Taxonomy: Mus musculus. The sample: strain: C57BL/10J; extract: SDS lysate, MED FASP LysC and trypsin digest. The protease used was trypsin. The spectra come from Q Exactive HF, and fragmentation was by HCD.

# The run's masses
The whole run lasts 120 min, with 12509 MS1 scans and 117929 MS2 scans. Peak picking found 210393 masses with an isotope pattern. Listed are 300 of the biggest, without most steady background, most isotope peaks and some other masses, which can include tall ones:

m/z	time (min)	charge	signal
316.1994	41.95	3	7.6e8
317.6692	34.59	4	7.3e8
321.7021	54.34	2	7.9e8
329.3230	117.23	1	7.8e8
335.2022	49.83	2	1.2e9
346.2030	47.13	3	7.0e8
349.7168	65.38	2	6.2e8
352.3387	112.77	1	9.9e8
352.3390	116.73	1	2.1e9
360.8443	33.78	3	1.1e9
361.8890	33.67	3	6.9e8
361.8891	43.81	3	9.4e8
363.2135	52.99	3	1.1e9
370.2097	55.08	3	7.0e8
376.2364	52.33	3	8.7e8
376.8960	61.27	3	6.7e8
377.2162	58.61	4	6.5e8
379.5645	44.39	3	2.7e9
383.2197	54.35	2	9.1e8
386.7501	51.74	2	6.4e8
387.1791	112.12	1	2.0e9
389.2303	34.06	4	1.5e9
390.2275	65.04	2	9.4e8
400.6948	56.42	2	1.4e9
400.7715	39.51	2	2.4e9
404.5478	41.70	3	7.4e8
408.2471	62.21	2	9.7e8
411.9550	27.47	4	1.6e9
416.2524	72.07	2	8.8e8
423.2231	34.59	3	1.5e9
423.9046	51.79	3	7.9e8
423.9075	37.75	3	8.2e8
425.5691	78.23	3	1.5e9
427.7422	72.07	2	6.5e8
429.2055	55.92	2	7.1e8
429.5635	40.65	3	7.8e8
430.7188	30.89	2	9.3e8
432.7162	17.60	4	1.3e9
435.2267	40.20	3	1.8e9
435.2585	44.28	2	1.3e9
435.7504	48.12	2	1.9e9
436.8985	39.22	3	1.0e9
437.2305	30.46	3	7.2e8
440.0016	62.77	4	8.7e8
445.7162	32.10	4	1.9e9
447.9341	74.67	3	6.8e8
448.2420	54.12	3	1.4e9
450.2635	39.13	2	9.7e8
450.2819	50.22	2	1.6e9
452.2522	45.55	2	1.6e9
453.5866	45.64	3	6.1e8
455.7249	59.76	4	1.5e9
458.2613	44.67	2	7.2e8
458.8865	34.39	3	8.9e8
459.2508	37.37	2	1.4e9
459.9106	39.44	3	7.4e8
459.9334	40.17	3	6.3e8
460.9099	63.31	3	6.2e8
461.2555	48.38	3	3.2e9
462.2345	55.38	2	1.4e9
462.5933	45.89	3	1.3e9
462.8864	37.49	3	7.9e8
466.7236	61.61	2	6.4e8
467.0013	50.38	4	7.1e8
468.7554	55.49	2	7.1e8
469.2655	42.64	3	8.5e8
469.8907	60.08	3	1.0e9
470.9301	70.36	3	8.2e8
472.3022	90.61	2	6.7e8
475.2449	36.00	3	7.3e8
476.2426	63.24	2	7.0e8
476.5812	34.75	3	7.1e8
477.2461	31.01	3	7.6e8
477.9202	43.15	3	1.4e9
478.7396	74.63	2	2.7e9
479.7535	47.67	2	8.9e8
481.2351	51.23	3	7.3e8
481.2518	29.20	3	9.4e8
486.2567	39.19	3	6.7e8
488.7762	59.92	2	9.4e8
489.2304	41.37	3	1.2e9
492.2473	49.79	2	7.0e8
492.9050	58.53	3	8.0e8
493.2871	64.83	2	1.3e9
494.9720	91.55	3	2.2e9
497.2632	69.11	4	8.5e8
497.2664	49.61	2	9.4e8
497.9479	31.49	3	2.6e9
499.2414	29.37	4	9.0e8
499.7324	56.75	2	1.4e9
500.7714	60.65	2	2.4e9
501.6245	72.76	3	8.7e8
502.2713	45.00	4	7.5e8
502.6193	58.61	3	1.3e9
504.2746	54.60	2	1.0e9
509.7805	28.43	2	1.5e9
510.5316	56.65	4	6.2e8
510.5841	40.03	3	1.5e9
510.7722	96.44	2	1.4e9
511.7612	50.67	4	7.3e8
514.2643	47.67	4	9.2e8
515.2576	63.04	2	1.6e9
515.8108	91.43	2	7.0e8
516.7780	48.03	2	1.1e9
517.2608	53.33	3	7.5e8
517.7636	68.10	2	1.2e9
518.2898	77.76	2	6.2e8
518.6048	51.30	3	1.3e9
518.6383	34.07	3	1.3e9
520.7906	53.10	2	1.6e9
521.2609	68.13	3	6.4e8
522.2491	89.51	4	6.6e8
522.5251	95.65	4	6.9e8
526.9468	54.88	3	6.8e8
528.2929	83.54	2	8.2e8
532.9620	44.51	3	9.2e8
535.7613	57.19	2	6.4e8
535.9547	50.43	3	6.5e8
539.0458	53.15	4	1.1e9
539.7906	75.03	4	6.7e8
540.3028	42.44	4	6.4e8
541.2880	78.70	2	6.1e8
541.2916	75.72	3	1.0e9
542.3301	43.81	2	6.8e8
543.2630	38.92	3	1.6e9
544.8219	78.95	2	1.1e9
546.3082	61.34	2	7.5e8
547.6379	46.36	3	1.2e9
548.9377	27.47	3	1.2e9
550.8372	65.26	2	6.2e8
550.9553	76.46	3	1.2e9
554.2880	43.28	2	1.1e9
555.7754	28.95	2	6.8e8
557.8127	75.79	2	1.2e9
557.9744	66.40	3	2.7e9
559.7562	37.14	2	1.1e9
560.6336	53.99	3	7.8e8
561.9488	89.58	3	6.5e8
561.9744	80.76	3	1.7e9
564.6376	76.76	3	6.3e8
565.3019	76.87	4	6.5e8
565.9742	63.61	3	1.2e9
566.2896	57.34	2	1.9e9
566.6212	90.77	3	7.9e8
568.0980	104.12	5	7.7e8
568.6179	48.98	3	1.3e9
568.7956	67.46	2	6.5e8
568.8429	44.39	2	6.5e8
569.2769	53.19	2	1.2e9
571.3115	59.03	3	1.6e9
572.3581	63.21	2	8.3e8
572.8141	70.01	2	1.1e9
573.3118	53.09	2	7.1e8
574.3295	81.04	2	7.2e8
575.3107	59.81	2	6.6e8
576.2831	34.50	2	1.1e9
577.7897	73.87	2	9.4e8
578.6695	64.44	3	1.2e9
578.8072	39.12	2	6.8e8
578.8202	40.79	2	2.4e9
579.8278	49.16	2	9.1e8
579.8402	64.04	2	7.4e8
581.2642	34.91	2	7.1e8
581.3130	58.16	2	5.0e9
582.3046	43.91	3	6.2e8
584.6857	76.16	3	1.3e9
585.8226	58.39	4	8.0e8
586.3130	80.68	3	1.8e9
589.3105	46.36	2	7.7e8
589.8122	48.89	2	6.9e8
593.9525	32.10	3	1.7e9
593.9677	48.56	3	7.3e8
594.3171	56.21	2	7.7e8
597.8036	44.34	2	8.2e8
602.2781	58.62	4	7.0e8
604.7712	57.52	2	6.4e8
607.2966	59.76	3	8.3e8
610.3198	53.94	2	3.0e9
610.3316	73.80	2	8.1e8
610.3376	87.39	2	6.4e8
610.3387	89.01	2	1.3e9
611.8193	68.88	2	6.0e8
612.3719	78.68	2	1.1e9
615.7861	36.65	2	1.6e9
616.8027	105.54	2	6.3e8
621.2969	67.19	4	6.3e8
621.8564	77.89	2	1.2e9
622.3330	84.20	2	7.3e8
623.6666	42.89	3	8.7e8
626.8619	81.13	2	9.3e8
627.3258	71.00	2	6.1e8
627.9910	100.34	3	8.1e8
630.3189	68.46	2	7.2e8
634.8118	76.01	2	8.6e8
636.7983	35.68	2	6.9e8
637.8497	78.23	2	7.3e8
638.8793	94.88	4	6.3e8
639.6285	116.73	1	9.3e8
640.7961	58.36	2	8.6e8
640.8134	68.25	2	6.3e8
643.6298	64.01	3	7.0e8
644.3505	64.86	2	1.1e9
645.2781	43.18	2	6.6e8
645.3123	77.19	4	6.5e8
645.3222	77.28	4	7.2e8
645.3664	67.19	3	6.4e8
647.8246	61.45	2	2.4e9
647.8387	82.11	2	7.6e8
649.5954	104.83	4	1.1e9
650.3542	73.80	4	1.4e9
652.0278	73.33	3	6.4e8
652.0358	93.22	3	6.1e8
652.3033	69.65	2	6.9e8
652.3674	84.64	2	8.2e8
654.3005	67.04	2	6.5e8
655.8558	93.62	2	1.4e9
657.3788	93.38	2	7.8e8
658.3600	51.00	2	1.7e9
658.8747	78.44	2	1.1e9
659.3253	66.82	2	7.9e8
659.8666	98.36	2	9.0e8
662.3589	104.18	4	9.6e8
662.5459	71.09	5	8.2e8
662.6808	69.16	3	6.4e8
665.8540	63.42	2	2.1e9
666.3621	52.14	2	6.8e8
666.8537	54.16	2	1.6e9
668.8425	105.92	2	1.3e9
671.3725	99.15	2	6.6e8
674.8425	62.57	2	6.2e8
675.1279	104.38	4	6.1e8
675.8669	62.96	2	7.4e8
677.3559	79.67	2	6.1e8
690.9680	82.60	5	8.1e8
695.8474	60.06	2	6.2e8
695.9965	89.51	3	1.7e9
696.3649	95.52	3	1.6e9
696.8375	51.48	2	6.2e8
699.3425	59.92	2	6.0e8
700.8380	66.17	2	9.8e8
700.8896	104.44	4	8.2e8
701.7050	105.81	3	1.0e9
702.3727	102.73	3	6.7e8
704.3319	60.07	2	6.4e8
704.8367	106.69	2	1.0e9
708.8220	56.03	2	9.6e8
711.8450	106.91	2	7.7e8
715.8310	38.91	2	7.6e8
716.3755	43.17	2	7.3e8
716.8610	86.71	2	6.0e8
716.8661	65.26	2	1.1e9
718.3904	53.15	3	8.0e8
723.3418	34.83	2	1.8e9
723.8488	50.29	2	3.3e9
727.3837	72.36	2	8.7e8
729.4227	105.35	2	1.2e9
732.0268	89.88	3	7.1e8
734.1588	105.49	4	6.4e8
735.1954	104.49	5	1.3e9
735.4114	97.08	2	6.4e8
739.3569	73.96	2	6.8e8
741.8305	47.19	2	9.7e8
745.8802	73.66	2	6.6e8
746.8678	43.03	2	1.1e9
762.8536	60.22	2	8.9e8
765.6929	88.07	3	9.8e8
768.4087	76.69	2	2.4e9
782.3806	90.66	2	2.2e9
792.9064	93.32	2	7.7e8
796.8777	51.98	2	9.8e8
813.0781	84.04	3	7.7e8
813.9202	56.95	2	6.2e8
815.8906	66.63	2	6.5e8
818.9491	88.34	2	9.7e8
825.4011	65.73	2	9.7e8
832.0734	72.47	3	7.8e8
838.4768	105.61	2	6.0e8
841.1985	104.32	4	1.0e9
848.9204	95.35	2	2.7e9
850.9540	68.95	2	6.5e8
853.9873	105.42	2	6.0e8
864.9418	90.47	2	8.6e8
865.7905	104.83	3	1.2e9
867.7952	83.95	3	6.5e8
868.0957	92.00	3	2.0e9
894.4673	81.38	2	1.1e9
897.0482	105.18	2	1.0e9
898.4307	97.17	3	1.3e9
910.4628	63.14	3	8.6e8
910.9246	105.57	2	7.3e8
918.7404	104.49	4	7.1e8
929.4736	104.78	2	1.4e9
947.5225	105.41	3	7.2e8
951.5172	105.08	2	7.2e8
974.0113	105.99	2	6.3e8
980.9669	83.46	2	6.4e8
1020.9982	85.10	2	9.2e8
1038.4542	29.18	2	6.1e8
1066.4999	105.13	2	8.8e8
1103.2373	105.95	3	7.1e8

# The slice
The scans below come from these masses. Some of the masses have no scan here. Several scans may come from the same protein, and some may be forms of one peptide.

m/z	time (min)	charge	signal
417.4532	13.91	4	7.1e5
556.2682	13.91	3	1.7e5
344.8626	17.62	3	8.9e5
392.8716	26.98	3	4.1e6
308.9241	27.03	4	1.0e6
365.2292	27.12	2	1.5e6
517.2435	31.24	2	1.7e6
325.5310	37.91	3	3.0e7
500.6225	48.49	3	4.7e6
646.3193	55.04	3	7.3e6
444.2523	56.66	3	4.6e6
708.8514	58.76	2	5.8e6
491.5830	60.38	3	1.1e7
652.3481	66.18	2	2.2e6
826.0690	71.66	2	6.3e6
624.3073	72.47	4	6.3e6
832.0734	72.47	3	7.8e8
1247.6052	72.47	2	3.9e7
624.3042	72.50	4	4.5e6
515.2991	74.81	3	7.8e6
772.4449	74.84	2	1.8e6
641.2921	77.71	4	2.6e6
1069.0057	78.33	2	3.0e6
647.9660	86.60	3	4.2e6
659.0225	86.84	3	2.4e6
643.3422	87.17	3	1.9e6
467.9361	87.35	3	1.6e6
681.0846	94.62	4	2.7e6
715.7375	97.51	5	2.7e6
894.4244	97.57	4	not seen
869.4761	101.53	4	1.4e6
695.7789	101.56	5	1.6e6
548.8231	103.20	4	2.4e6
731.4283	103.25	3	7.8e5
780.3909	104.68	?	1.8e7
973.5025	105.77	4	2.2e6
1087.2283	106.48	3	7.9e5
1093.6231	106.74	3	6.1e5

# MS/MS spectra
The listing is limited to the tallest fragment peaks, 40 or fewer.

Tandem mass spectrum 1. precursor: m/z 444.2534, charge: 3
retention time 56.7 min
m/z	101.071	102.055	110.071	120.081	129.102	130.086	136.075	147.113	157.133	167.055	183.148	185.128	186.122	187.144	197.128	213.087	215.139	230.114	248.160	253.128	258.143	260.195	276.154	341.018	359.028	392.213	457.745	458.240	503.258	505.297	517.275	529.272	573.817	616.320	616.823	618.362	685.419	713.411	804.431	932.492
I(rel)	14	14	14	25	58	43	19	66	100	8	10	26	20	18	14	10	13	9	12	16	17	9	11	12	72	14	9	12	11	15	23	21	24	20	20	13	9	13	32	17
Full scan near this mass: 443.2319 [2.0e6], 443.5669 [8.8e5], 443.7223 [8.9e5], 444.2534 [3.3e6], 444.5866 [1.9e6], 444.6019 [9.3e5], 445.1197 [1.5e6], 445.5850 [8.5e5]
Peptide call: AILTQWDRTVK 0.99
Protein: Flavin-containing monooxygenase 1 (Fmo1, P50285)
Assigned peaks:
- 157.133: a2
- 147.113: y1
- 129.102: y1-18
- 130.086: y1-17
- 804.431: y6
- 185.128: b2
- 573.817: y9^2
- 517.275: y8^2
- 187.144: int(LT-28)
- 932.492: y7
- 101.071: imm. Q
- 197.128: int(LT-18)
- 618.362: y5
- 215.139: int(LT)
- 458.240: y7-17^2
- 457.745: y7-18^2
- 230.114: int(TQ)

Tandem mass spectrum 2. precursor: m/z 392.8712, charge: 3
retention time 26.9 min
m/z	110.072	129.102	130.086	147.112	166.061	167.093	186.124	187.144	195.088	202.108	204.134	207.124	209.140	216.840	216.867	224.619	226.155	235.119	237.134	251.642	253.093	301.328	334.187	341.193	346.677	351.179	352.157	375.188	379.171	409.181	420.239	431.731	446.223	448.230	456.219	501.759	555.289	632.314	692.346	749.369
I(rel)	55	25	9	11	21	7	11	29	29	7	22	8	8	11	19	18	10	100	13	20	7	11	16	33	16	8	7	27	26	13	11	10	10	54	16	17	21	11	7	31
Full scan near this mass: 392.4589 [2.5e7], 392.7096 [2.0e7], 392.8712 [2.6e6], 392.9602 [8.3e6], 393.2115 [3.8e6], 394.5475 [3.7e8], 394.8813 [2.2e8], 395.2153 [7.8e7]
Peptide call: AAREFGVSPDK 0.90
Protein: Valine--tRNA ligase (Vars1, Q9Z1Q9)
Assigned peaks:
- 375.188: y7^2
- 129.102: y1-18
- 147.112: y1
- 632.314: b6
- 446.223: y4
- 130.086: y1-17

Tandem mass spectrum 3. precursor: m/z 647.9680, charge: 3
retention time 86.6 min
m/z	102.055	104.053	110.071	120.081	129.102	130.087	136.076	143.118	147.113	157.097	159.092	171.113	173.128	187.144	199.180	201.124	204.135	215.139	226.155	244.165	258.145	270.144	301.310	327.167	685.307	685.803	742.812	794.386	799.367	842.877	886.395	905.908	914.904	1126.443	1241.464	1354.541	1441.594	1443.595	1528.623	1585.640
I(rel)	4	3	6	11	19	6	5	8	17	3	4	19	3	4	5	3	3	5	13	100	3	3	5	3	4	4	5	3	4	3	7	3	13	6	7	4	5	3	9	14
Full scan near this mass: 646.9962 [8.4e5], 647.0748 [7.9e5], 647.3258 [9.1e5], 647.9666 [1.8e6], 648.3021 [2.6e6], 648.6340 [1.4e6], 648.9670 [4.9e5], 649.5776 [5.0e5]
Peptide call: LGSSLDWDRACFTMDPK 0.99
Protein: Valine--tRNA ligase (Vars1, Q9Z1Q9)
Assigned peaks:
- 244.165: y2
- 129.102: y1-18
- 171.113: b2
- 147.113: y1
- 914.904: y16^2
- 226.155: y2-18
- 120.081: imm. F
- 143.118: a2
- 886.395: y15^2
- 130.087: y1-17
- 742.812: y12^2
- 685.803: y11^2 M+1
- 685.307: y11^2
- 159.092: imm. W
- 799.367: y13^2
- 104.053: imm. M
- 258.145: b3
- 327.167: b4-18
- 842.877: y14^2
- 201.124: int(SL)
- 173.128: int(SL-28)

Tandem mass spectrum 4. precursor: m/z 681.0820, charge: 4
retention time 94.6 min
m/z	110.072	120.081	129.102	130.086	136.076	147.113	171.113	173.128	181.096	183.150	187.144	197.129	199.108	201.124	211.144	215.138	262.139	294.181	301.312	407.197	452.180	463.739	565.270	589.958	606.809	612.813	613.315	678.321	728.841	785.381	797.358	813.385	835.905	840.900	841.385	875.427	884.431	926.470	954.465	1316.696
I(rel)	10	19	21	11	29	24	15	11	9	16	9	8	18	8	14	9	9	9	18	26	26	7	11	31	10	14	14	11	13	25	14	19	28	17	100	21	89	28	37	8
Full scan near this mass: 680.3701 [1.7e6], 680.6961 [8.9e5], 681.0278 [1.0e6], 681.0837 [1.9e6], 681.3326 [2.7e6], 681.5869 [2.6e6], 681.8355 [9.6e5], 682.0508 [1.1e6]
Peptide call: GTFRDTYIPTIEDTYRQVISCDK 0.99
Protein: GTP-binding protein Di-Ras1 (Diras1, Q91Z61)
Assigned peaks:
- 841.385: b7
- 884.431: y15^2
- 954.465: b8
- 589.958: y15^3
- 136.076: imm. Y
- 926.470: a8
- 835.905: y14^2
- 452.180: y4
- 785.381: y13^2
- 147.113: y1
- 129.102: y1-18
- 875.427: y15-18^2
- 813.385: a7
- 120.081: imm. F
- 199.108: int(PT)
- 183.150: int(IP-28)
- 171.113: int(PT-28)
- 211.144: int(IP)
- 728.841: y12^2
- 173.128: int(IS-28)
- 678.321: b6
- 130.086: y1-17
- 565.270: y5
- 606.809: y10^2
- 262.139: y2
- 181.096: int(PT-18)
- 215.138: int(TI)
- 187.144: int(TI-28)
- 201.124: int(IS)
- 197.129: int(TI-18)

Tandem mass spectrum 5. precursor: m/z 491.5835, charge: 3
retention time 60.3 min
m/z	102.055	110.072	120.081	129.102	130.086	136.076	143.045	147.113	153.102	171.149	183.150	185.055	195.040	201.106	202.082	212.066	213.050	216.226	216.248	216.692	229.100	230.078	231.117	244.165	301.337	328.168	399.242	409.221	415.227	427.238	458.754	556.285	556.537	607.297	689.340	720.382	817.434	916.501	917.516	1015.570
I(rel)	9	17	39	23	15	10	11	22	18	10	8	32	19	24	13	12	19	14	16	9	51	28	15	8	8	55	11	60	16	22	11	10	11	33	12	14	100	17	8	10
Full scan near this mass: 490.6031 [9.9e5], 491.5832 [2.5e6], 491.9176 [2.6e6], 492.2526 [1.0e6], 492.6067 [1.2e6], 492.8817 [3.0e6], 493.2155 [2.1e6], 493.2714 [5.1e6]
Peptide call: DNPMVVPLCNRSK 0.99
Protein: Valine--tRNA ligase (Vars1, Q9Z1Q9)
Assigned peaks:
- 817.434: y7
- 409.221: y7^2
- 328.168: int(PMV)
- 229.100: int(PM)
- 607.297: y5
- 230.078: b2
- 201.106: int(PM-28)
- 129.102: y1-18
- 147.113: y1
- 427.238: int(PMVV)
- 213.050: b2-17
- 916.501: y8
- 415.227: y11^3
- 231.117: int(MV)
- 130.086: y1-17
- 720.382: y6
- 202.082: a2
- 212.066: b2-18
- 458.754: y8^2
- 1015.570: y9

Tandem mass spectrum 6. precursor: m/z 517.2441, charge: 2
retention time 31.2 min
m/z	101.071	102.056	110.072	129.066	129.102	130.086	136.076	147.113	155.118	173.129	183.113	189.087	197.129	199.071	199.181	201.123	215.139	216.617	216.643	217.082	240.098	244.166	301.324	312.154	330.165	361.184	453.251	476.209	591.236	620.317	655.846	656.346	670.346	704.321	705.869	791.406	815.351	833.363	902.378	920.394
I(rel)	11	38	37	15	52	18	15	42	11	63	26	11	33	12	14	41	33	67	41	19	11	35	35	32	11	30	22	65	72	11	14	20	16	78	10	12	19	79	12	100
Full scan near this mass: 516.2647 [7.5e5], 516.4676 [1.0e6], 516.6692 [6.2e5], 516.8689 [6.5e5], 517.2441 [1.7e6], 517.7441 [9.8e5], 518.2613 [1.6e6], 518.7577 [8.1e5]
Peptide call: LSELDDRAD 0.99
Protein: Vesicle-associated membrane protein 2 (Vamp2, P63044) (or a close relative)
Assigned peaks:
- 920.394: y8
- 833.363: y7
- 704.321: y6
- 591.236: y5
- 476.209: y4
- 173.129: a2
- 201.123: b2
- 102.056: imm. E
- 312.154: b3-18
- 361.184: y3
- 183.113: b2-18
- 217.082: int(SE)
- 815.351: y7-18
- 199.071: int(SE-18)
- 902.378: y8-18
- 189.087: int(SE-28)
- 330.165: b3

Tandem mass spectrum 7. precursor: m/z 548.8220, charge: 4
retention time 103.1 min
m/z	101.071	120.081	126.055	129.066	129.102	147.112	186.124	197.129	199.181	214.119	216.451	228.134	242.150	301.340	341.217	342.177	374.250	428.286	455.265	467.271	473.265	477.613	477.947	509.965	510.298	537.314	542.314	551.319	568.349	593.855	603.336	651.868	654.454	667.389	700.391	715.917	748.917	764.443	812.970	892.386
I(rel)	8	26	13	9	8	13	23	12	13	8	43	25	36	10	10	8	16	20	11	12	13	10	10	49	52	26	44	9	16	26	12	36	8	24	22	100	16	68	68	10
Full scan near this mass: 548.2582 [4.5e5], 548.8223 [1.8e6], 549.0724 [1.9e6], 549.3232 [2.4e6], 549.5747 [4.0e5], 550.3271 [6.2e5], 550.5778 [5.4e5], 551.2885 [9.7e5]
Peptide call: GALINVPPPFLGLPRFEARK 0.99
Protein: Valine--tRNA ligase (Vars1, Q9Z1Q9)
Assigned peaks:
- 715.917: y12^2
- 764.443: y13^2
- 812.970: y14^2
- 510.298: y13^3 M+1
- 509.965: y13^3
- 542.314: y14^3
- 242.150: b3
- 593.855: y10^2
- 120.081: imm. F
- 537.314: y9^2
- 228.134: int(IN)
- 667.389: y11^2
- 186.124: int(NV-28)
- 568.349: b6
- 374.250: y3
- 147.112: y1
- 197.129: int(VP)
- 455.265: int(PPFL)
- 477.947: y12^3 M+1
- 341.217: int(LIN)
- 477.613: y12^3
- 551.319: b6-17
- 129.066: b2
- 101.071: a2
- 214.119: int(NV)
- 129.102: y1-18

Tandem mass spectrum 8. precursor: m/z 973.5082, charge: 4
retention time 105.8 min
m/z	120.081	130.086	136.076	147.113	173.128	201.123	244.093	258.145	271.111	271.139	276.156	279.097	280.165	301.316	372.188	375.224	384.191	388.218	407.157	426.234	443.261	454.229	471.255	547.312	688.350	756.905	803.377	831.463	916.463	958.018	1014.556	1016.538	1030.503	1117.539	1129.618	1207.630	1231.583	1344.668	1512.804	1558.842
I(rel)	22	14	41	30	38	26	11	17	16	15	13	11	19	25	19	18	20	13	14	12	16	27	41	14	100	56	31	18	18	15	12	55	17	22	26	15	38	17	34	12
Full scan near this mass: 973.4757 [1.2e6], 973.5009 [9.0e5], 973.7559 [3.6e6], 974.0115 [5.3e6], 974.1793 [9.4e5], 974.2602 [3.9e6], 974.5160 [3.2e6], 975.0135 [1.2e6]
Peptide call: SLGNVIDPLDVIHGVSLQGLYDQLLNSNLDPSEVEK 0.90
Protein: Valine--tRNA ligase (Vars1, Q9Z1Q9)
Assigned peaks:
- 688.350: y6
- 756.905: b15-17^2
- 136.076: imm. Y
- 471.255: b5
- 173.128: a2
- 1231.583: y11
- 1512.804: b15-17
- 803.377: y7
- 147.113: y1
- 454.229: b5-17
- 201.123: b2
- 1117.539: y10
- 372.188: b4
- 375.224: y3
- 916.463: y8
- 1344.668: y12
- 1030.503: y9
- 258.145: b3
- 443.261: a5
- 958.018: b19^2
- 271.139: int(GNV)
- 407.157: int(YDQ)
- 130.086: y1-17
- 276.156: y2
- 1014.556: b20^2
- 244.093: int(DQ)
- 279.097: int(YD)

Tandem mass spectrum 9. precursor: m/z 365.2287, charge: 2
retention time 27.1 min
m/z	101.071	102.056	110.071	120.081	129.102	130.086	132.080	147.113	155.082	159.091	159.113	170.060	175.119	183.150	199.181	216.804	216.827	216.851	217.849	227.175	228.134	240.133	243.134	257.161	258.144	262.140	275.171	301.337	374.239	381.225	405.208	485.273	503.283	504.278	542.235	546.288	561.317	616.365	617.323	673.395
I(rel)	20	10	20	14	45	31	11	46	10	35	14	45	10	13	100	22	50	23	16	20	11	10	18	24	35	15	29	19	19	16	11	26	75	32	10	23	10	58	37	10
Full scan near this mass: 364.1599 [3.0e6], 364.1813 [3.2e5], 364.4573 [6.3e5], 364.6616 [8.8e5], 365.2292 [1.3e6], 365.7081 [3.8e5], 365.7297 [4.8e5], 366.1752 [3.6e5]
Peptide call: unknown

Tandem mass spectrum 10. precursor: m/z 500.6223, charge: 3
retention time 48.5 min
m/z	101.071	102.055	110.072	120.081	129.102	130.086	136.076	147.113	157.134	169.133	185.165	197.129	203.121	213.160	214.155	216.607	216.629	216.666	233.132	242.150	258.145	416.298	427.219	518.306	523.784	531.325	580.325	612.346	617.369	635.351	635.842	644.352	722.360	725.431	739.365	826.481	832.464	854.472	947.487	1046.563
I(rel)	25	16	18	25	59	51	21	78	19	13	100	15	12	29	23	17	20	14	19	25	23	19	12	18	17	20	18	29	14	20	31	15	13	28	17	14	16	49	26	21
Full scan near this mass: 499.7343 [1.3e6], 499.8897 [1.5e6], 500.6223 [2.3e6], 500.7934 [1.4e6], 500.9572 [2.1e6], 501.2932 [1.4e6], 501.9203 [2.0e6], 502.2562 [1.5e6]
Peptide call: VLQIVDNTVSRQK 0.99
Protein: Zinc finger E-box-binding homeobox 2 (Zeb2, Q9R0G7)
Assigned peaks:
- 185.165: a2
- 147.113: y1
- 129.102: y1-18
- 130.086: y1-17
- 635.842: y11-17^2
- 213.160: b2
- 947.487: y8
- 242.150: int(LQ)
- 101.071: imm. Q
- 214.155: int(LQ-28)
- 258.145: y2-17
- 1046.563: y9
- 635.351: y11-18^2
- 518.306: y4
- 580.325: y10^2
- 523.784: y9^2
- 832.464: y7
- 644.352: y11^2
- 617.369: y5

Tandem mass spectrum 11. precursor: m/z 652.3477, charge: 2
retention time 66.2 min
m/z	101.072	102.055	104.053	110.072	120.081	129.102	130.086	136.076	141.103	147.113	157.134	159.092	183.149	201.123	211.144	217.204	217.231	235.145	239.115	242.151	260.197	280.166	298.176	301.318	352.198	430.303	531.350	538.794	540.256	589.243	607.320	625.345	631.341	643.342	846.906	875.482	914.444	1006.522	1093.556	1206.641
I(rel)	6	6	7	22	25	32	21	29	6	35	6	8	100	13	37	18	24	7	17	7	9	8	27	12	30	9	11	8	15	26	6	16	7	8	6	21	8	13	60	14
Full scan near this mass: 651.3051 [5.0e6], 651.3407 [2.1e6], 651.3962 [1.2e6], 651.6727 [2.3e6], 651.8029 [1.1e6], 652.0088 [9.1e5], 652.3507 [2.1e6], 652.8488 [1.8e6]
Peptide call: PLSMSEQTGLLK 0.99
Protein: Zinc finger E-box-binding homeobox 2 (Zeb2, Q9R0G7)
Assigned peaks:
- 183.149: a2
- 1093.556: y10
- 211.144: b2
- 147.113: y1
- 129.102: y1-18
- 298.176: b3
- 130.086: y1-17
- 875.482: y8
- 1206.641: y11
- 1006.522: y9
- 201.123: int(LS)
- 531.350: y5
- 260.197: y2
- 430.303: y4
- 643.342: precursor-18^2
- 280.166: b3-18
- 104.053: imm. M
- 101.072: imm. Q
- 102.055: imm. E

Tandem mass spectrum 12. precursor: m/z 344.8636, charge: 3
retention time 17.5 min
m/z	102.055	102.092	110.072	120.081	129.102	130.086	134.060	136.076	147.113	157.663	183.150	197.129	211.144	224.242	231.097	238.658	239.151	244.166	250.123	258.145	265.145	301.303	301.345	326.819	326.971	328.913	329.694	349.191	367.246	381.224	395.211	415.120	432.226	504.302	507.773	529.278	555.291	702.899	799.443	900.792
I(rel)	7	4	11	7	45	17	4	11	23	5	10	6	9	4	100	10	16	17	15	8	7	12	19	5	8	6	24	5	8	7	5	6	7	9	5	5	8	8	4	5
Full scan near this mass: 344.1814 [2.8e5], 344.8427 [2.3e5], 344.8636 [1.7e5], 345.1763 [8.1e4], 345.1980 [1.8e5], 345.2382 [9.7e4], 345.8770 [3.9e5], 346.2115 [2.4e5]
Peptide call: PLRHPGMPK 0.99
Protein: Serine/threonine-protein kinase mTOR (Mtor, Q9JLN9)
Assigned peaks:
- 129.102: y1-18
- 329.694: b6^2
- 147.113: y1
- 244.166: y2
- 130.086: y1-17
- 110.072: imm. H
- 183.150: a2
- 504.302: b4
- 211.144: b2
- 367.246: b3
- 432.226: y4
- 265.145: y5^2
- 529.278: y5
- 395.211: b7^2

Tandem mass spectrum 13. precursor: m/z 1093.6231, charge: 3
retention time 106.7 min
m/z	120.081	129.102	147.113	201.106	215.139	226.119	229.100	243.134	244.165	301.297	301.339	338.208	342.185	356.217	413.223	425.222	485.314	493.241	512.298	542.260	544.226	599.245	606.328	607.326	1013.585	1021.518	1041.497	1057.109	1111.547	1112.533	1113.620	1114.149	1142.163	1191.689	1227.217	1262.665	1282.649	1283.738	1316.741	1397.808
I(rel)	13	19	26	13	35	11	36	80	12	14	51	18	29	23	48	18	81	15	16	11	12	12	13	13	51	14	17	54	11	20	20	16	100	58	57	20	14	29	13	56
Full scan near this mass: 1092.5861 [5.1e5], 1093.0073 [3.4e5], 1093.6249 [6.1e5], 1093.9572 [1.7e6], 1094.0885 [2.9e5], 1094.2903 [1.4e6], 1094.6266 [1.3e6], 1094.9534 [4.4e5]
Peptide call: ELLEPMLAVGLSPALTAVLYDLSRQIPQLK 0.90
Protein: Serine/threonine-protein kinase mTOR (Mtor, Q9JLN9)
Assigned peaks:
- 1142.163: y21^2
- 485.314: y4
- 243.134: b2
- 1191.689: y22^2
- 1227.217: y23^2
- 1397.808: y26^2
- 1057.109: y19^2
- 1013.585: y18^2
- 413.223: int(PMLA)
- 229.100: int(PM)
- 215.139: a2
- 1283.738: y24^2
- 342.185: int(PML)
- 147.113: y1
- 356.217: b3
- 129.102: y1-18
- 338.208: b3-18
- 201.106: int(PM-28)
- 226.119: int(PQ)

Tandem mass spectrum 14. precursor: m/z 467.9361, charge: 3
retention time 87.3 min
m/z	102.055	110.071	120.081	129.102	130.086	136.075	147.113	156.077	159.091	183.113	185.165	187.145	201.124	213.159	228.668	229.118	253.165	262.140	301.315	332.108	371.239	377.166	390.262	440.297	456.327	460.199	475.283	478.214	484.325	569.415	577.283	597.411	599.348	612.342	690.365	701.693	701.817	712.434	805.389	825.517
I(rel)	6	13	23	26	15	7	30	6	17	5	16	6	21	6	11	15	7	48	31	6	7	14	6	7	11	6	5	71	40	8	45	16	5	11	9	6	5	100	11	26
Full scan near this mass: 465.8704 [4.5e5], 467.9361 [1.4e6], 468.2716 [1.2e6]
Peptide call: LRTLIDLVTDDK 0.99
Protein: Zinc finger E-box-binding homeobox 2 (Zeb2, Q9R0G7)
Assigned peaks:
- 712.434: b6
- 478.214: y4
- 262.140: y2
- 577.283: y5
- 484.325: b4
- 147.113: y1
- 825.517: b7
- 129.102: y1-18
- 201.124: int(VT)
- 597.411: b5
- 185.165: int(LV-28)
- 130.086: y1-17
- 229.118: int(ID)
- 377.166: y3
- 456.327: a4
- 805.389: y7
- 690.365: y6
- 569.415: a5
- 371.239: b3
- 253.165: b2-17
- 460.199: y4-18
- 213.159: int(LV)
- 332.108: int(TDD)
- 183.113: int(VT-18)

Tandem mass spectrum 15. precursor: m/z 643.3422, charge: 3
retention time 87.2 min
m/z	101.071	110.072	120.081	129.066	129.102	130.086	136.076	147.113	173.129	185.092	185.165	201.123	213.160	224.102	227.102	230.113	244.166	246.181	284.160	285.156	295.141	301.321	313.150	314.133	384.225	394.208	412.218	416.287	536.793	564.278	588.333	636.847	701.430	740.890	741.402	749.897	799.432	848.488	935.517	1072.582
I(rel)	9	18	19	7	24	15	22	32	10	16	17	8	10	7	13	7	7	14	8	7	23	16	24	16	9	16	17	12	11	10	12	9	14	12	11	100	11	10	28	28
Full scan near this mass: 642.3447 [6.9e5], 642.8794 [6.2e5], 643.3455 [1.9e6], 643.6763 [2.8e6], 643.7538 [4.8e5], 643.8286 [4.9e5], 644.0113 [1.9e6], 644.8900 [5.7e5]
Peptide call: AGTTVPESIHSFIGDGLVK 0.99
Protein: Serine/threonine-protein kinase mTOR (Mtor, Q9JLN9)
Assigned peaks:
- 749.897: y14^2
- 147.113: y1
- 1072.582: y10
- 935.517: y9
- 313.150: b4-18
- 129.102: y1-18
- 120.081: imm. F
- 110.072: imm. H
- 412.218: b5-18
- 185.165: int(LV-28)
- 314.133: int(PES)
- 130.086: y1-17
- 246.181: y2
- 227.102: int(PE)
- 416.287: y4
- 588.333: y6
- 740.890: y14-18^2
- 536.793: y10^2
- 799.432: y15^2
- 173.129: int(TV-28)
- 213.160: int(LV)
- 564.278: int(PESIH)
- 848.488: y8
- 101.071: a2
- 636.847: y12^2
- 201.123: int(TV)
- 230.113: b3
- 129.066: b2

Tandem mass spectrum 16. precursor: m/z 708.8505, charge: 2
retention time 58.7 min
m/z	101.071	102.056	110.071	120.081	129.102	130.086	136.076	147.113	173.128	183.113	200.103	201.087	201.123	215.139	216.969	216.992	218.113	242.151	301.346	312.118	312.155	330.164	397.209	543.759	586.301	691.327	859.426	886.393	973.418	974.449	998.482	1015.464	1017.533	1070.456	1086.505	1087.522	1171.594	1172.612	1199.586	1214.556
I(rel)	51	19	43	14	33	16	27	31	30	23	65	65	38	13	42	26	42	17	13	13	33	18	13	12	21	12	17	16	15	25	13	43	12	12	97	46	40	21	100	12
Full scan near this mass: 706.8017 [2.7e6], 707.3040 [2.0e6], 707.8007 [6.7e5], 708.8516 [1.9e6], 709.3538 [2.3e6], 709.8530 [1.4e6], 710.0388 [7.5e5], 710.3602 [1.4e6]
Against scan 6, this peptide measures about 383.21 Da heavier. The peaks in common include scan 6's b2 and b3. Moved by the same mass: that scan's y4 to 859.426 (y8 here), y5 to 974.449 (y9 here), y6 to 1087.522 (y10 here).
Peptide call: LSELDDRADALQA 0.99
Protein: Vesicle-associated membrane protein 2 (Vamp2, P63044) (or a close relative)
Assigned peaks:
- 1199.586: b11
- 1086.505: b10
- 201.087: y2-17
- 200.103: y2-18
- 101.071: imm. Q
- 1087.522: y10
- 1015.464: b9
- 218.113: y2
- 1171.594: a11
- 201.123: b2
- 312.155: b3-18
- 173.128: a2
- 974.449: y9
- 183.113: b2-18
- 102.056: imm. E
- 330.164: b3
- 859.426: y8
- 242.151: int(LQ)
- 543.759: b10^2

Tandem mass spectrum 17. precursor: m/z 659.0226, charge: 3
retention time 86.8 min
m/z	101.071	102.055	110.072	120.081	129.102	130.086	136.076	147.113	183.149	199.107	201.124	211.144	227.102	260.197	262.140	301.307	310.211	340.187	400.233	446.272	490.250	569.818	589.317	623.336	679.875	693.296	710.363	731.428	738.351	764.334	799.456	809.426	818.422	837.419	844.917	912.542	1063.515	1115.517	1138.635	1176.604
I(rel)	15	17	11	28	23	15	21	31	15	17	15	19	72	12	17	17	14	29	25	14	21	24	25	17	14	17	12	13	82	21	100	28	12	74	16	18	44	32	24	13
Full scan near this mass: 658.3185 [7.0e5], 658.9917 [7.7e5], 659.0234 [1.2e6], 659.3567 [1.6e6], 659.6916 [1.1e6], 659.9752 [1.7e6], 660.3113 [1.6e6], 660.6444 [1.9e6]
Peptide call: unassigned

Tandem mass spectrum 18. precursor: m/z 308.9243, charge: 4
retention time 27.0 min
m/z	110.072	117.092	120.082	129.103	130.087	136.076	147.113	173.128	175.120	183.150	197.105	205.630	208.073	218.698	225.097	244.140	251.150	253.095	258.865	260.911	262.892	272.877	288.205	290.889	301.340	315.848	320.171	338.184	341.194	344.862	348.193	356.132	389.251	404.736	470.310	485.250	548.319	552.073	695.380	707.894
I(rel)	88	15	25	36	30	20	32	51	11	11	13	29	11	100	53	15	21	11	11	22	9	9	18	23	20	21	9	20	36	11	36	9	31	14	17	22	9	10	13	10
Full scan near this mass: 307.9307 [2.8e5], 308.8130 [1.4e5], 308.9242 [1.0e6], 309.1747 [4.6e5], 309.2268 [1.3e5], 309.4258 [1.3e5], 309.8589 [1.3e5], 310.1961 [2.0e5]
Peptide call: SLSHLPLHSNK 0.99
Protein: Transmembrane protein 106B (Tmem106b, Q80X71)
Assigned peaks:
- 110.072: imm. H
- 173.128: a2
- 348.193: y3
- 129.103: y1-18
- 147.113: y1
- 130.087: y1-17
- 485.250: y4
- 315.848: y8^3
- 338.184: int(LSH)
- 404.736: y7^2
- 695.380: y6
- 344.862: y9^3
- 320.171: int(LSH-18)

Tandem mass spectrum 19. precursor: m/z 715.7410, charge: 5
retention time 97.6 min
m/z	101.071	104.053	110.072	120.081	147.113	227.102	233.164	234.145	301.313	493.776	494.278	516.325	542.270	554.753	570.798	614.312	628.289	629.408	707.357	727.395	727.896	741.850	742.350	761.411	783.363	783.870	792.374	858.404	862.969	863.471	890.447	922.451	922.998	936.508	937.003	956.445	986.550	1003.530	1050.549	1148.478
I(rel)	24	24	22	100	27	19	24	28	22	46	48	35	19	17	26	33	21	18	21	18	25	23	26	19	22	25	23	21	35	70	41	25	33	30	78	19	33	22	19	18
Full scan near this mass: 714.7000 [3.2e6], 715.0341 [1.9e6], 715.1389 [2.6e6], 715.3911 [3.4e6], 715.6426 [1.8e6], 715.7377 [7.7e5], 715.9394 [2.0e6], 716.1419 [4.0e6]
Peptide call: IDAFQHMQHFVQTMQQQAQHAIATEDQQHK 0.60
Protein: Serine/threonine-protein kinase mTOR (Mtor, Q9JLN9), if the peptide is right
Assigned peaks:
- 120.081: imm. F
- 147.113: y1
- 742.350: b12^2 M+1
- 783.870: b13-18^2 M+1
- 101.071: imm. Q
- 104.053: imm. M
- 792.374: b13^2
- 741.850: b12^2
- 110.072: imm. H
- 783.363: b13-18^2
- 858.404: y15-17^2
- 628.289: b10^2
- 956.445: y8
- 554.753: b9^2

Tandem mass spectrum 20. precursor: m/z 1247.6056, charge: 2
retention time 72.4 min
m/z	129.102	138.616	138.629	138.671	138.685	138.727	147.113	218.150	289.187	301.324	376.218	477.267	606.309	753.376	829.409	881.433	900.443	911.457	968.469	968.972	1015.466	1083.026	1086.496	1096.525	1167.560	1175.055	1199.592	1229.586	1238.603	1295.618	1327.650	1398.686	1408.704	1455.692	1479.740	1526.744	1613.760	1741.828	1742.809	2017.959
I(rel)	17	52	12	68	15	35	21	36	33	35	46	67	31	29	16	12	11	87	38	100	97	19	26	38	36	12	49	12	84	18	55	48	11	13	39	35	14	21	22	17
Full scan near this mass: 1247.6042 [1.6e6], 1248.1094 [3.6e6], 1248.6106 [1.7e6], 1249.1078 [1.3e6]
Against scan 16, this peptide measures about 1077.51 Da heavier. Recurring here: that scan's b9, b10 and b11. Moved by the same mass: scan 16's y2 to 1295.618 (y13 here).
Peptide call: LSELDDRADALQAGASQFETSAAK 0.99
Protein: Vesicle-associated membrane protein 2 (Vamp2, P63044) (or a close relative)
Assigned peaks:
- 968.972: y19^2
- 1015.466: b9
- 911.457: y18^2
- 1238.603: precursor-18^2
- 477.267: y5
- 1327.650: b12
- 1199.592: b11
- 1398.686: b13
- 376.218: y4
- 1479.740: y15
- 1096.525: y11
- 968.469: y9
- 218.150: y2
- 1167.560: y12
- 1526.744: b15
- 289.187: y3
- 606.309: y6
- 753.376: y7
- 1086.496: b10
- 147.113: y1
- 1741.828: b17
- 1083.026: y21^2
- 1295.618: y13
- 129.102: y1-18
- 2017.959: b19
- 829.409: b7
- 1613.760: b16
- 1455.692: b14
- 881.433: y8
- 900.443: b8
- 1408.704: y14

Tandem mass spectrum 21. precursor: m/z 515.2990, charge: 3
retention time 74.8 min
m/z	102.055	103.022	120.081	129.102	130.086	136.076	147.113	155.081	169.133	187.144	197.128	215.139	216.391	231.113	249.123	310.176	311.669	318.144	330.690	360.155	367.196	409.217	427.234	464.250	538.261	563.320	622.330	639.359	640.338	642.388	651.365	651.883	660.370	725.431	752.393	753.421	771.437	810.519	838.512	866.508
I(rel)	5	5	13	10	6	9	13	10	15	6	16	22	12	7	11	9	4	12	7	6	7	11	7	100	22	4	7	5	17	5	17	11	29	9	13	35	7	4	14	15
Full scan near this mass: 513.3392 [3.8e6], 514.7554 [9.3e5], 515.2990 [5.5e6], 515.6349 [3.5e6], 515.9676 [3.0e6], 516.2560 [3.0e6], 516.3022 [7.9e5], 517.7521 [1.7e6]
Peptide call: ELTGRTLLPVPGYK 0.99
Protein: Valine--tRNA ligase (Vars1, Q9Z1Q9)
Assigned peaks:
- 464.250: y4
- 753.421: b7-18
- 660.370: y6
- 215.139: a2
- 640.338: b6-18
- 197.128: int(PV)
- 169.133: int(PV-28)
- 866.508: b8-18
- 147.113: y1
- 318.144: int(PGY)
- 129.102: y1-18
- 155.081: int(PG)
- 136.076: imm. Y
- 310.176: y2
- 771.437: b7
- 367.196: y3
- 330.690: y6^2
- 130.086: y1-17
- 102.055: a1
- 563.320: y5

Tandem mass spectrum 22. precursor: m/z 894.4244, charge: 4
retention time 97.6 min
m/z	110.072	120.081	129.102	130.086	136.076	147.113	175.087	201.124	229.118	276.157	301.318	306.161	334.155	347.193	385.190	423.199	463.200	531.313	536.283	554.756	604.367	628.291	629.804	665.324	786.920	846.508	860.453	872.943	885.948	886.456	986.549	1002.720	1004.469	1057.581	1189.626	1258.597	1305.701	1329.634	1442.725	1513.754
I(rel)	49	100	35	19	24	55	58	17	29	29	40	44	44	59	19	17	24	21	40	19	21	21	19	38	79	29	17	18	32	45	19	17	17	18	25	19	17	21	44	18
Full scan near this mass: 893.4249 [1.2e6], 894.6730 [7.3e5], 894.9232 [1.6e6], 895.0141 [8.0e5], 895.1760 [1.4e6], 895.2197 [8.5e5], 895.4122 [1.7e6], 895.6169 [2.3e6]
Peptide call: IDAFQHMQHFVQTMQQQAQHAIATEDQQHK 0.60
Protein: Serine/threonine-protein kinase mTOR (Mtor, Q9JLN9), if the peptide is right
Assigned peaks:
- 120.081: imm. F
- 147.113: y1
- 110.072: imm. H
- 129.102: y1-18
- 229.118: b2
- 628.291: b10^2
- 554.756: b9^2
- 130.086: y1-17
- 201.124: a2

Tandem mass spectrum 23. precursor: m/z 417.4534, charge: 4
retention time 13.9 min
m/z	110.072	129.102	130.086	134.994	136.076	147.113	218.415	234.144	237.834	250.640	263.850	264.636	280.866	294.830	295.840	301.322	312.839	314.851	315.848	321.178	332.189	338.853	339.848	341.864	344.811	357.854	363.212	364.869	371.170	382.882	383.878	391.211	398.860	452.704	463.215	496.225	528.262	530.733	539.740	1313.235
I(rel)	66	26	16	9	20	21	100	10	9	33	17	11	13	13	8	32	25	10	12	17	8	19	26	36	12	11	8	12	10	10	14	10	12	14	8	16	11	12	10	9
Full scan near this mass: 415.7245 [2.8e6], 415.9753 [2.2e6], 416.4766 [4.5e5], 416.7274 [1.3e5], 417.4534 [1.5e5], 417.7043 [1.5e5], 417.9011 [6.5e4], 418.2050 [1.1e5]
Peptide call: RFSHSGSYSSHISSK 0.90
Protein: Zinc finger E-box-binding homeobox 2 (Zeb2, Q9R0G7) (or a close relative)
Assigned peaks:
- 110.072: imm. H
- 129.102: y1-18
- 147.113: y1
- 136.076: imm. Y
- 321.178: y3
- 130.086: y1-17
- 496.225: b9-18^2
- 452.704: b8-18^2
- 528.262: b4
- 264.636: b4^2
- 391.211: b3
- 234.144: y2
- 539.740: b10-18^2
- 371.170: b7-18^2
- 363.212: a3

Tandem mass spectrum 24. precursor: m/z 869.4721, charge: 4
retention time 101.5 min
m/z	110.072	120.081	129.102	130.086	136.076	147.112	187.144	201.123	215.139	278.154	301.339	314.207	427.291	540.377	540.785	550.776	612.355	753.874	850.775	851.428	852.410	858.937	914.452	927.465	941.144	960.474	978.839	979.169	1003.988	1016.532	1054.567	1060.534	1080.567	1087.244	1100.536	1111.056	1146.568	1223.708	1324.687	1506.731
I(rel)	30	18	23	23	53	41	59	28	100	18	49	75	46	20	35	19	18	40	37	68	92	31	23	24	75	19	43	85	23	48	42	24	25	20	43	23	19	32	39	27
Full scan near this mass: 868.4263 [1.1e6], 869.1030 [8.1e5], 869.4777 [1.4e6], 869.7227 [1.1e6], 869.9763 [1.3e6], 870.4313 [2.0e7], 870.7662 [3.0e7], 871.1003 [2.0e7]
Peptide call: TLVLLLGVDPSRQLDHPLPTAHPQVTYAYMK selected as M+1 0.90
Protein: Serine/threonine-protein kinase mTOR (Mtor, Q9JLN9)
Assigned peaks:
- 215.139: b2
- 979.169: y26^3 M+1
- 941.144: y25^3
- 314.207: b3
- 187.144: a2
- 136.076: imm. Y
- 1016.532: y27^3
- 427.291: b4
- 978.839: y26^3
- 1100.536: y9
- 147.112: y1
- 753.874: y13^2
- 850.775: y22^3
- 858.937: y15^2
- 110.072: imm. H
- 201.123: int(VT)
- 1506.731: y13
- 927.465: y16^2
- 129.102: y1-18
- 130.086: y1-17
- 540.377: b5
- 1087.244: y29^3
- 550.776: y9^2
- 278.154: y2

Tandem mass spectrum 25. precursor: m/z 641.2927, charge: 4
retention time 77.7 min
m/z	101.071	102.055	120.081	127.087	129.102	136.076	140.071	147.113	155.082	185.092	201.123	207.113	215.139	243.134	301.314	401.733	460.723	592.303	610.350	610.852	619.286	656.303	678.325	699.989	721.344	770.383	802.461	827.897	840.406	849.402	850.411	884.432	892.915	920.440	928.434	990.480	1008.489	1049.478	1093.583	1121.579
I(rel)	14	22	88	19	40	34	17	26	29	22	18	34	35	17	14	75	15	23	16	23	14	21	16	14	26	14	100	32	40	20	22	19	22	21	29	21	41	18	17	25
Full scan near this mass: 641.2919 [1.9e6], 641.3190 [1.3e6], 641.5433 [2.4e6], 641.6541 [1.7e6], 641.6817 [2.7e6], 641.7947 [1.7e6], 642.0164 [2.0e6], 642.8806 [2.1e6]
Peptide call: ETSFNQAYGRDLMEAQEWCRK 0.90
Protein: Serine/threonine-protein kinase mTOR (Mtor, Q9JLN9)
Assigned peaks:
- 120.081: imm. F
- 129.102: y1-18
- 136.076: imm. Y
- 928.434: y15^2
- 147.113: y1
- 721.344: y5
- 592.303: y4
- 892.915: y14^2
- 102.055: a1
- 850.411: y6 M+1
- 920.440: y7
- 849.402: y6
- 1049.478: y8
- 460.723: y7^2
- 619.286: y15^3
- 101.071: imm. Q
- 699.989: y17^3

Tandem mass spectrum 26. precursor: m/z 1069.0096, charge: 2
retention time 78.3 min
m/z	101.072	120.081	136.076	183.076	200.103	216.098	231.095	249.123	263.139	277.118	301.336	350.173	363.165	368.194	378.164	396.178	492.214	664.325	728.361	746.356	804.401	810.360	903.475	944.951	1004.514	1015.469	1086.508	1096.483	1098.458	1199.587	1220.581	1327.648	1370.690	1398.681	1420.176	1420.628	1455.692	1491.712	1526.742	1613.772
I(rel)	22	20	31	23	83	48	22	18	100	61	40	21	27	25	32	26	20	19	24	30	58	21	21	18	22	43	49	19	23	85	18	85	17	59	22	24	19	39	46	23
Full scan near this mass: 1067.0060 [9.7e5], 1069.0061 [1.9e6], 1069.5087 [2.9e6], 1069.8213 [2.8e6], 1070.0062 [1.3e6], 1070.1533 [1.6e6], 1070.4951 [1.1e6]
Relative to scan 20, the neutral mass is about 357.19 Da lighter. Recurring here: that scan's b9, b10, b11, b12, b13, b14, b15 and b16. Shifted by that mass: scan 20's y7 to 396.178 (y3 here), y12 to 810.360 (y8 here).
Peptide call: LSELDDRADALQAGASQFET 0.99
Protein: Vesicle-associated membrane protein 2 (Vamp2, P63044) (or a close relative)
Assigned peaks:
- 1327.648: b12
- 1199.587: b11
- 200.103: int(QA)
- 277.118: int(FE)
- 1398.681: b13
- 1086.508: b10
- 216.098: int(SQ)
- 1526.742: b15
- 1015.469: b9
- 378.164: y3-18
- 363.165: int(SQF)
- 396.178: y3
- 728.361: b14^2
- 1613.772: b16
- 231.095: y2-18
- 101.072: imm. Q
- 810.360: y8
- 120.081: imm. F
- 664.325: b12^2
- 1455.692: b14
- 944.951: b18^2
- 249.123: int(FE-28)
- 1370.690: a13

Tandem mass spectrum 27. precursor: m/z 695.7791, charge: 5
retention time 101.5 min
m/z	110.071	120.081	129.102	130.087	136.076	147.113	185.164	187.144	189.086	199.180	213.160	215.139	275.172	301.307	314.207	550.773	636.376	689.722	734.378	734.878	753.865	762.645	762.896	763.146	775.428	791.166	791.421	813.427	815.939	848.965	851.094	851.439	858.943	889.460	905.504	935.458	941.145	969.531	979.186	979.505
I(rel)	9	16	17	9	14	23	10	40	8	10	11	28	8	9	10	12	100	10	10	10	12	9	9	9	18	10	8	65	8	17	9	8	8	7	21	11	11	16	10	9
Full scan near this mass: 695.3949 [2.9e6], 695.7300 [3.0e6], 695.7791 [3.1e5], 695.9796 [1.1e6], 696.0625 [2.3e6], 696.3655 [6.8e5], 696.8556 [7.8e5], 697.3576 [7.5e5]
Peptide call: TLVLLLGVDPSRQLDHPLPTAHPQVTYAYMK selected as M+1 0.60
Protein: Serine/threonine-protein kinase mTOR (Mtor, Q9JLN9), if the peptide is right
Assigned peaks:
- 187.144: a2
- 215.139: b2
- 147.113: y1
- 129.102: y1-18
- 136.076: imm. Y
- 550.773: y9^2
- 941.145: y25^3
- 314.207: b3
- 130.087: y1-17
- 110.071: imm. H
- 858.943: y15^2

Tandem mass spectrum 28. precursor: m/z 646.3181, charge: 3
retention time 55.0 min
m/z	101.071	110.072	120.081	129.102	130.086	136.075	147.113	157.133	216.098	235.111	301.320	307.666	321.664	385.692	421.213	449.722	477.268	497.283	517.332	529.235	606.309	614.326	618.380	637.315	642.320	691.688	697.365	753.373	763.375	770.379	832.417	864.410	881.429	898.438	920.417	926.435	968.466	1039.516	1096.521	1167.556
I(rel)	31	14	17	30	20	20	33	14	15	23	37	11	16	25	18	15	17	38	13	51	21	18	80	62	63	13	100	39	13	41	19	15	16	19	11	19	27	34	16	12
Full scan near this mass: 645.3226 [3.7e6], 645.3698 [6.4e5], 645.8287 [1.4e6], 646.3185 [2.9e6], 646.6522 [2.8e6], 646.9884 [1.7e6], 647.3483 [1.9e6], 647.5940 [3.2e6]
Against scan 20, the neutral mass is about 557.26 Da lighter. The peaks in common include scan 20's y1, y5, y6, y7, y8, y9, y11 and y12. Moved by the same mass: scan 20's b10 to 529.235 (b5 here), b11 to 642.320 (b6 here), b12 to 770.379 (b7 here), b14 to 898.438 (b9 here).
Peptide call: DRADALQAGASQFETSAAK 0.99
Protein: Vesicle-associated membrane protein 2 (Vamp2, P63044) (or a close relative)
Assigned peaks:
- 642.320: b6
- 529.235: b5
- 770.379: b7
- 753.373: y7
- 147.113: y1
- 101.071: imm. Q
- 129.102: y1-18
- 968.466: y9
- 385.692: b7^2
- 606.309: y6
- 130.086: y1-17
- 898.438: b9
- 614.326: a6
- 421.213: b8^2
- 120.081: imm. F
- 477.268: y5
- 881.429: y8
- 1096.521: y11
- 321.664: b6^2
- 449.722: b9^2
- 216.098: int(SQ)
- 864.410: y8-17
- 1167.556: y12

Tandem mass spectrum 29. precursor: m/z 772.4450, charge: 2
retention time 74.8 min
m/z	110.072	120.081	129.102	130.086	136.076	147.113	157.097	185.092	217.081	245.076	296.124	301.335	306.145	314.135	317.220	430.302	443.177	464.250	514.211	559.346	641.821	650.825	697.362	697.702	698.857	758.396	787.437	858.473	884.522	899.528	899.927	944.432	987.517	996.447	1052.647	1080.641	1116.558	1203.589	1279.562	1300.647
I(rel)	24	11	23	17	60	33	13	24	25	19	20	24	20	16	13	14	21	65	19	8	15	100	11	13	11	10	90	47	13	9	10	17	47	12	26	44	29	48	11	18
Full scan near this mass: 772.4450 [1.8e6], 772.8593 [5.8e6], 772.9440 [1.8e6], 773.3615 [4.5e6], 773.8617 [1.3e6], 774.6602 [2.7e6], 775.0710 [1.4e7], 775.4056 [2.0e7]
Peptide call: ELTGRTLLPVPGYK 0.60
Protein: Valine--tRNA ligase (Vars1, Q9Z1Q9), if the peptide is right
Assigned peaks:
- 464.250: y4
- 136.076: imm. Y
- 1080.641: b10
- 147.113: y1
- 1052.647: a10
- 129.102: y1-18
- 130.086: y1-17
- 884.522: b8
Probable second peptide in the scan: DEPSEEAPMELGLK (2+, m/z 772.86): b2 245.076, y3 317.220, y4 430.302, y5 559.346, y7 787.437, y8 858.473, y9 987.517, y10 1116.558, y11 1203.589, y12 1300.647

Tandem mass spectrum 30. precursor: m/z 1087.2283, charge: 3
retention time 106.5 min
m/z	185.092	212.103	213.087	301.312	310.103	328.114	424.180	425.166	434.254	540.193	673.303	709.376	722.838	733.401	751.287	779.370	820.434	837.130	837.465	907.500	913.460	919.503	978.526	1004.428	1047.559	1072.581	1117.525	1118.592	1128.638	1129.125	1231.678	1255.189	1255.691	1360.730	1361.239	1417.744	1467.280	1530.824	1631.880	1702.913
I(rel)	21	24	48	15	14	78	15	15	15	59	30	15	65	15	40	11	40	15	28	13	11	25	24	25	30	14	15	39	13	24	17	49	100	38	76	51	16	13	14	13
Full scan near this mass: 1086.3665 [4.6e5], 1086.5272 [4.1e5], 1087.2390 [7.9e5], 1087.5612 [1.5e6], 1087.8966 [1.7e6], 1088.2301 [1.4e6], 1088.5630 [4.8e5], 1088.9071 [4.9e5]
Peptide call: DPDPDPNPGVINNVLATIGELAQVSGLEMRK 0.95
Protein: Serine/threonine-protein kinase mTOR (Mtor, Q9JLN9)
Assigned peaks:
- 1255.691: y24^2 M+1
- 328.114: b3
- 540.193: b5
- 1417.744: y13
- 1255.189: y24^2
- 213.087: b2
- 820.434: y7
- 751.287: b7
- 1118.592: y10
- 1360.730: y12
- 1047.559: y9
- 919.503: y8
- 1004.428: b10
- 212.103: int(PN)
- 185.092: a2
- 1231.678: y11
- 733.401: y6
- 434.254: y3
- 425.166: b4
- 709.376: y13^2
- 424.180: int(PDPN)
- 310.103: b3-18
- 1631.880: y15
- 1702.913: y16
- 1530.824: y14

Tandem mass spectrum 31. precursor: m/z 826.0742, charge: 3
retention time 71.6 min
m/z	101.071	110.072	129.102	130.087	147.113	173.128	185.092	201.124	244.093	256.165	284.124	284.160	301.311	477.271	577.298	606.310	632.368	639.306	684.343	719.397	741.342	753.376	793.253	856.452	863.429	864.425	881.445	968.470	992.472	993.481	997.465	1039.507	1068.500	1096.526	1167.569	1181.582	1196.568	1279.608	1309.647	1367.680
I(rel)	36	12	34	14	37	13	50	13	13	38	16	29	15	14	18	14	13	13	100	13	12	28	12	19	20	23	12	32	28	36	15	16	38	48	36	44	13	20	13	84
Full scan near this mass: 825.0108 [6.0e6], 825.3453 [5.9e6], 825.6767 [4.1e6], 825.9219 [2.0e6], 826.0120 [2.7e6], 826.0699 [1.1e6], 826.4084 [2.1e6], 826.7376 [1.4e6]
Peptide call: LSELDDRAD[Dehydrated]ALQAGASQFETSAAK 0.45; or LSELD[Dehydrated]DRADALQAGASQFETSAAK 0.20; or LSELDD[Dehydrated]RADALQAGASQFETSAAK 0.20; or LSE[Dehydrated]LDDRADALQAGASQFETSAAK 0.05
The doubt is over which residue is modified.
Protein: Vesicle-associated membrane protein 2 (Vamp2, P63044) (or a close relative)
Assigned peaks, taking the likeliest candidate:
- 1096.526: y11
- 1181.582: b11
- 1068.500: b10
- 147.113: y1
- 101.071: imm. Q
- 1167.569: y12
- 129.102: y1-18
- 968.470: y9
- 753.376: y7
- 863.429: y8-18
- 1039.507: y10
- 997.465: b9
- 606.310: y6
- 130.087: y1-17
- 477.271: y5
- 1309.647: b12
- 201.124: b2
- 639.306: y13-18^2
- 173.128: a2
- 881.445: y8

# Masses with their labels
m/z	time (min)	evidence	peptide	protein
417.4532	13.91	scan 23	RFSHSGSYSSHISSK	Zeb2 (or a close relative)
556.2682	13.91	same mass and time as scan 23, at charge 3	RFSHSGSYSSHISSK	Zeb2 (or a close relative)
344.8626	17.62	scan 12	PLRHPGMPK	Mtor
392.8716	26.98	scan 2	AAREFGVSPDK	Vars1
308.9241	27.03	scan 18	SLSHLPLHSNK	Tmem106b
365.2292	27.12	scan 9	no label	-
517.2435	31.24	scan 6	LSELDDRAD	Vamp2 (or a close relative)
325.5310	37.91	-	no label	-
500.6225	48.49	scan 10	VLQIVDNTVSRQK	Zeb2
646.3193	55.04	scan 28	DRADALQAGASQFETSAAK	Vamp2 (or a close relative)
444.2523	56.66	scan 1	AILTQWDRTVK	Fmo1
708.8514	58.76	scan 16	LSELDDRADALQA	Vamp2 (or a close relative)
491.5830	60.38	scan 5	DNPMVVPLCNRSK	Vars1
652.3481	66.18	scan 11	PLSMSEQTGLLK	Zeb2
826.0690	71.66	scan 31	LSELDDRAD[Dehydrated]ALQAGASQFETSAAK (site uncertain)	Vamp2 (or a close relative)
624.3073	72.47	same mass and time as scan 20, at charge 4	LSELDDRADALQAGASQFETSAAK	Vamp2 (or a close relative)
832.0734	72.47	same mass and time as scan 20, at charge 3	LSELDDRADALQAGASQFETSAAK	Vamp2 (or a close relative)
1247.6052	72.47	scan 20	LSELDDRADALQAGASQFETSAAK	Vamp2 (or a close relative)
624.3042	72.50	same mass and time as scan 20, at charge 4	LSELDDRADALQAGASQFETSAAK	Vamp2 (or a close relative)
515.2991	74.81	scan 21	ELTGRTLLPVPGYK	Vars1
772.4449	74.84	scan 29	ELTGRTLLPVPGYK (uncertain)	Vars1, if the peptide is right
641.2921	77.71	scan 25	ETSFNQAYGRDLMEAQEWCRK	Mtor
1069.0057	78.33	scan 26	LSELDDRADALQAGASQFET	Vamp2 (or a close relative)
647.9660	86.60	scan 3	LGSSLDWDRACFTMDPK	Vars1
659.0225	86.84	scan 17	no label	-
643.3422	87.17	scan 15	AGTTVPESIHSFIGDGLVK	Mtor
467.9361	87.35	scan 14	LRTLIDLVTDDK	Zeb2
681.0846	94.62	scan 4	GTFRDTYIPTIEDTYRQVISCDK	Diras1
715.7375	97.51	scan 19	IDAFQHMQHFVQTMQQQAQHAIATEDQQHK (uncertain)	Mtor, if the peptide is right
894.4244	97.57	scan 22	IDAFQHMQHFVQTMQQQAQHAIATEDQQHK (uncertain)	Mtor, if the peptide is right
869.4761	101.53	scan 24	TLVLLLGVDPSRQLDHPLPTAHPQVTYAYMK selected as M+1	Mtor
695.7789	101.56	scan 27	TLVLLLGVDPSRQLDHPLPTAHPQVTYAYMK selected as M+1 (uncertain)	Mtor, if the peptide is right
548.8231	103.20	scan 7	GALINVPPPFLGLPRFEARK	Vars1
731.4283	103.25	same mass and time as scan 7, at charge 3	GALINVPPPFLGLPRFEARK	Vars1
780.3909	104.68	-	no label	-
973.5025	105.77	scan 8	SLGNVIDPLDVIHGVSLQGLYDQLLNSNLDPSEVEK	Vars1
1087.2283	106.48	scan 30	DPDPDPNPGVINNVLATIGELAQVSGLEMRK	Mtor
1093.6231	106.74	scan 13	ELLEPMLAVGLSPALTAVLYDLSRQIPQLK	Mtor

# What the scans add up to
- Scans 2, 3, 5, 7, 8 and 21: 6 peptides of Valine--tRNA ligase (Vars1, Q9Z1Q9). These scans cover residues 433-449, 493-506, 618-637, 654-666, 766-776 and 865-900 of its 1263 residues. Scan 29 may belong here too.
- Scans 6, 16, 20, 26, 28 and 31: 5 peptides of Vesicle-associated membrane protein 2 (Vamp2, P63044). These scans cover residues 60-83 of its 116 residues. Each could also come from a close relative.
- Scans 10, 11, 14 and 23: 4 peptides of Zinc finger E-box-binding homeobox 2 (Zeb2, Q9R0G7). These scans cover residues 318-332, 378-389, 463-475 and 559-570 of its 1215 residues. 1 of the peptides could also come from a close relative.
- Scans 12, 13, 15, 24, 25 and 30: 6 peptides of Serine/threonine-protein kinase mTOR (Mtor, Q9JLN9). These scans cover residues 503-532, 551-559, 785-815, 1672-1702, 2067-2087 and 2471-2489 of its 2549 residues. Scans 19, 22 and 27 may belong here too.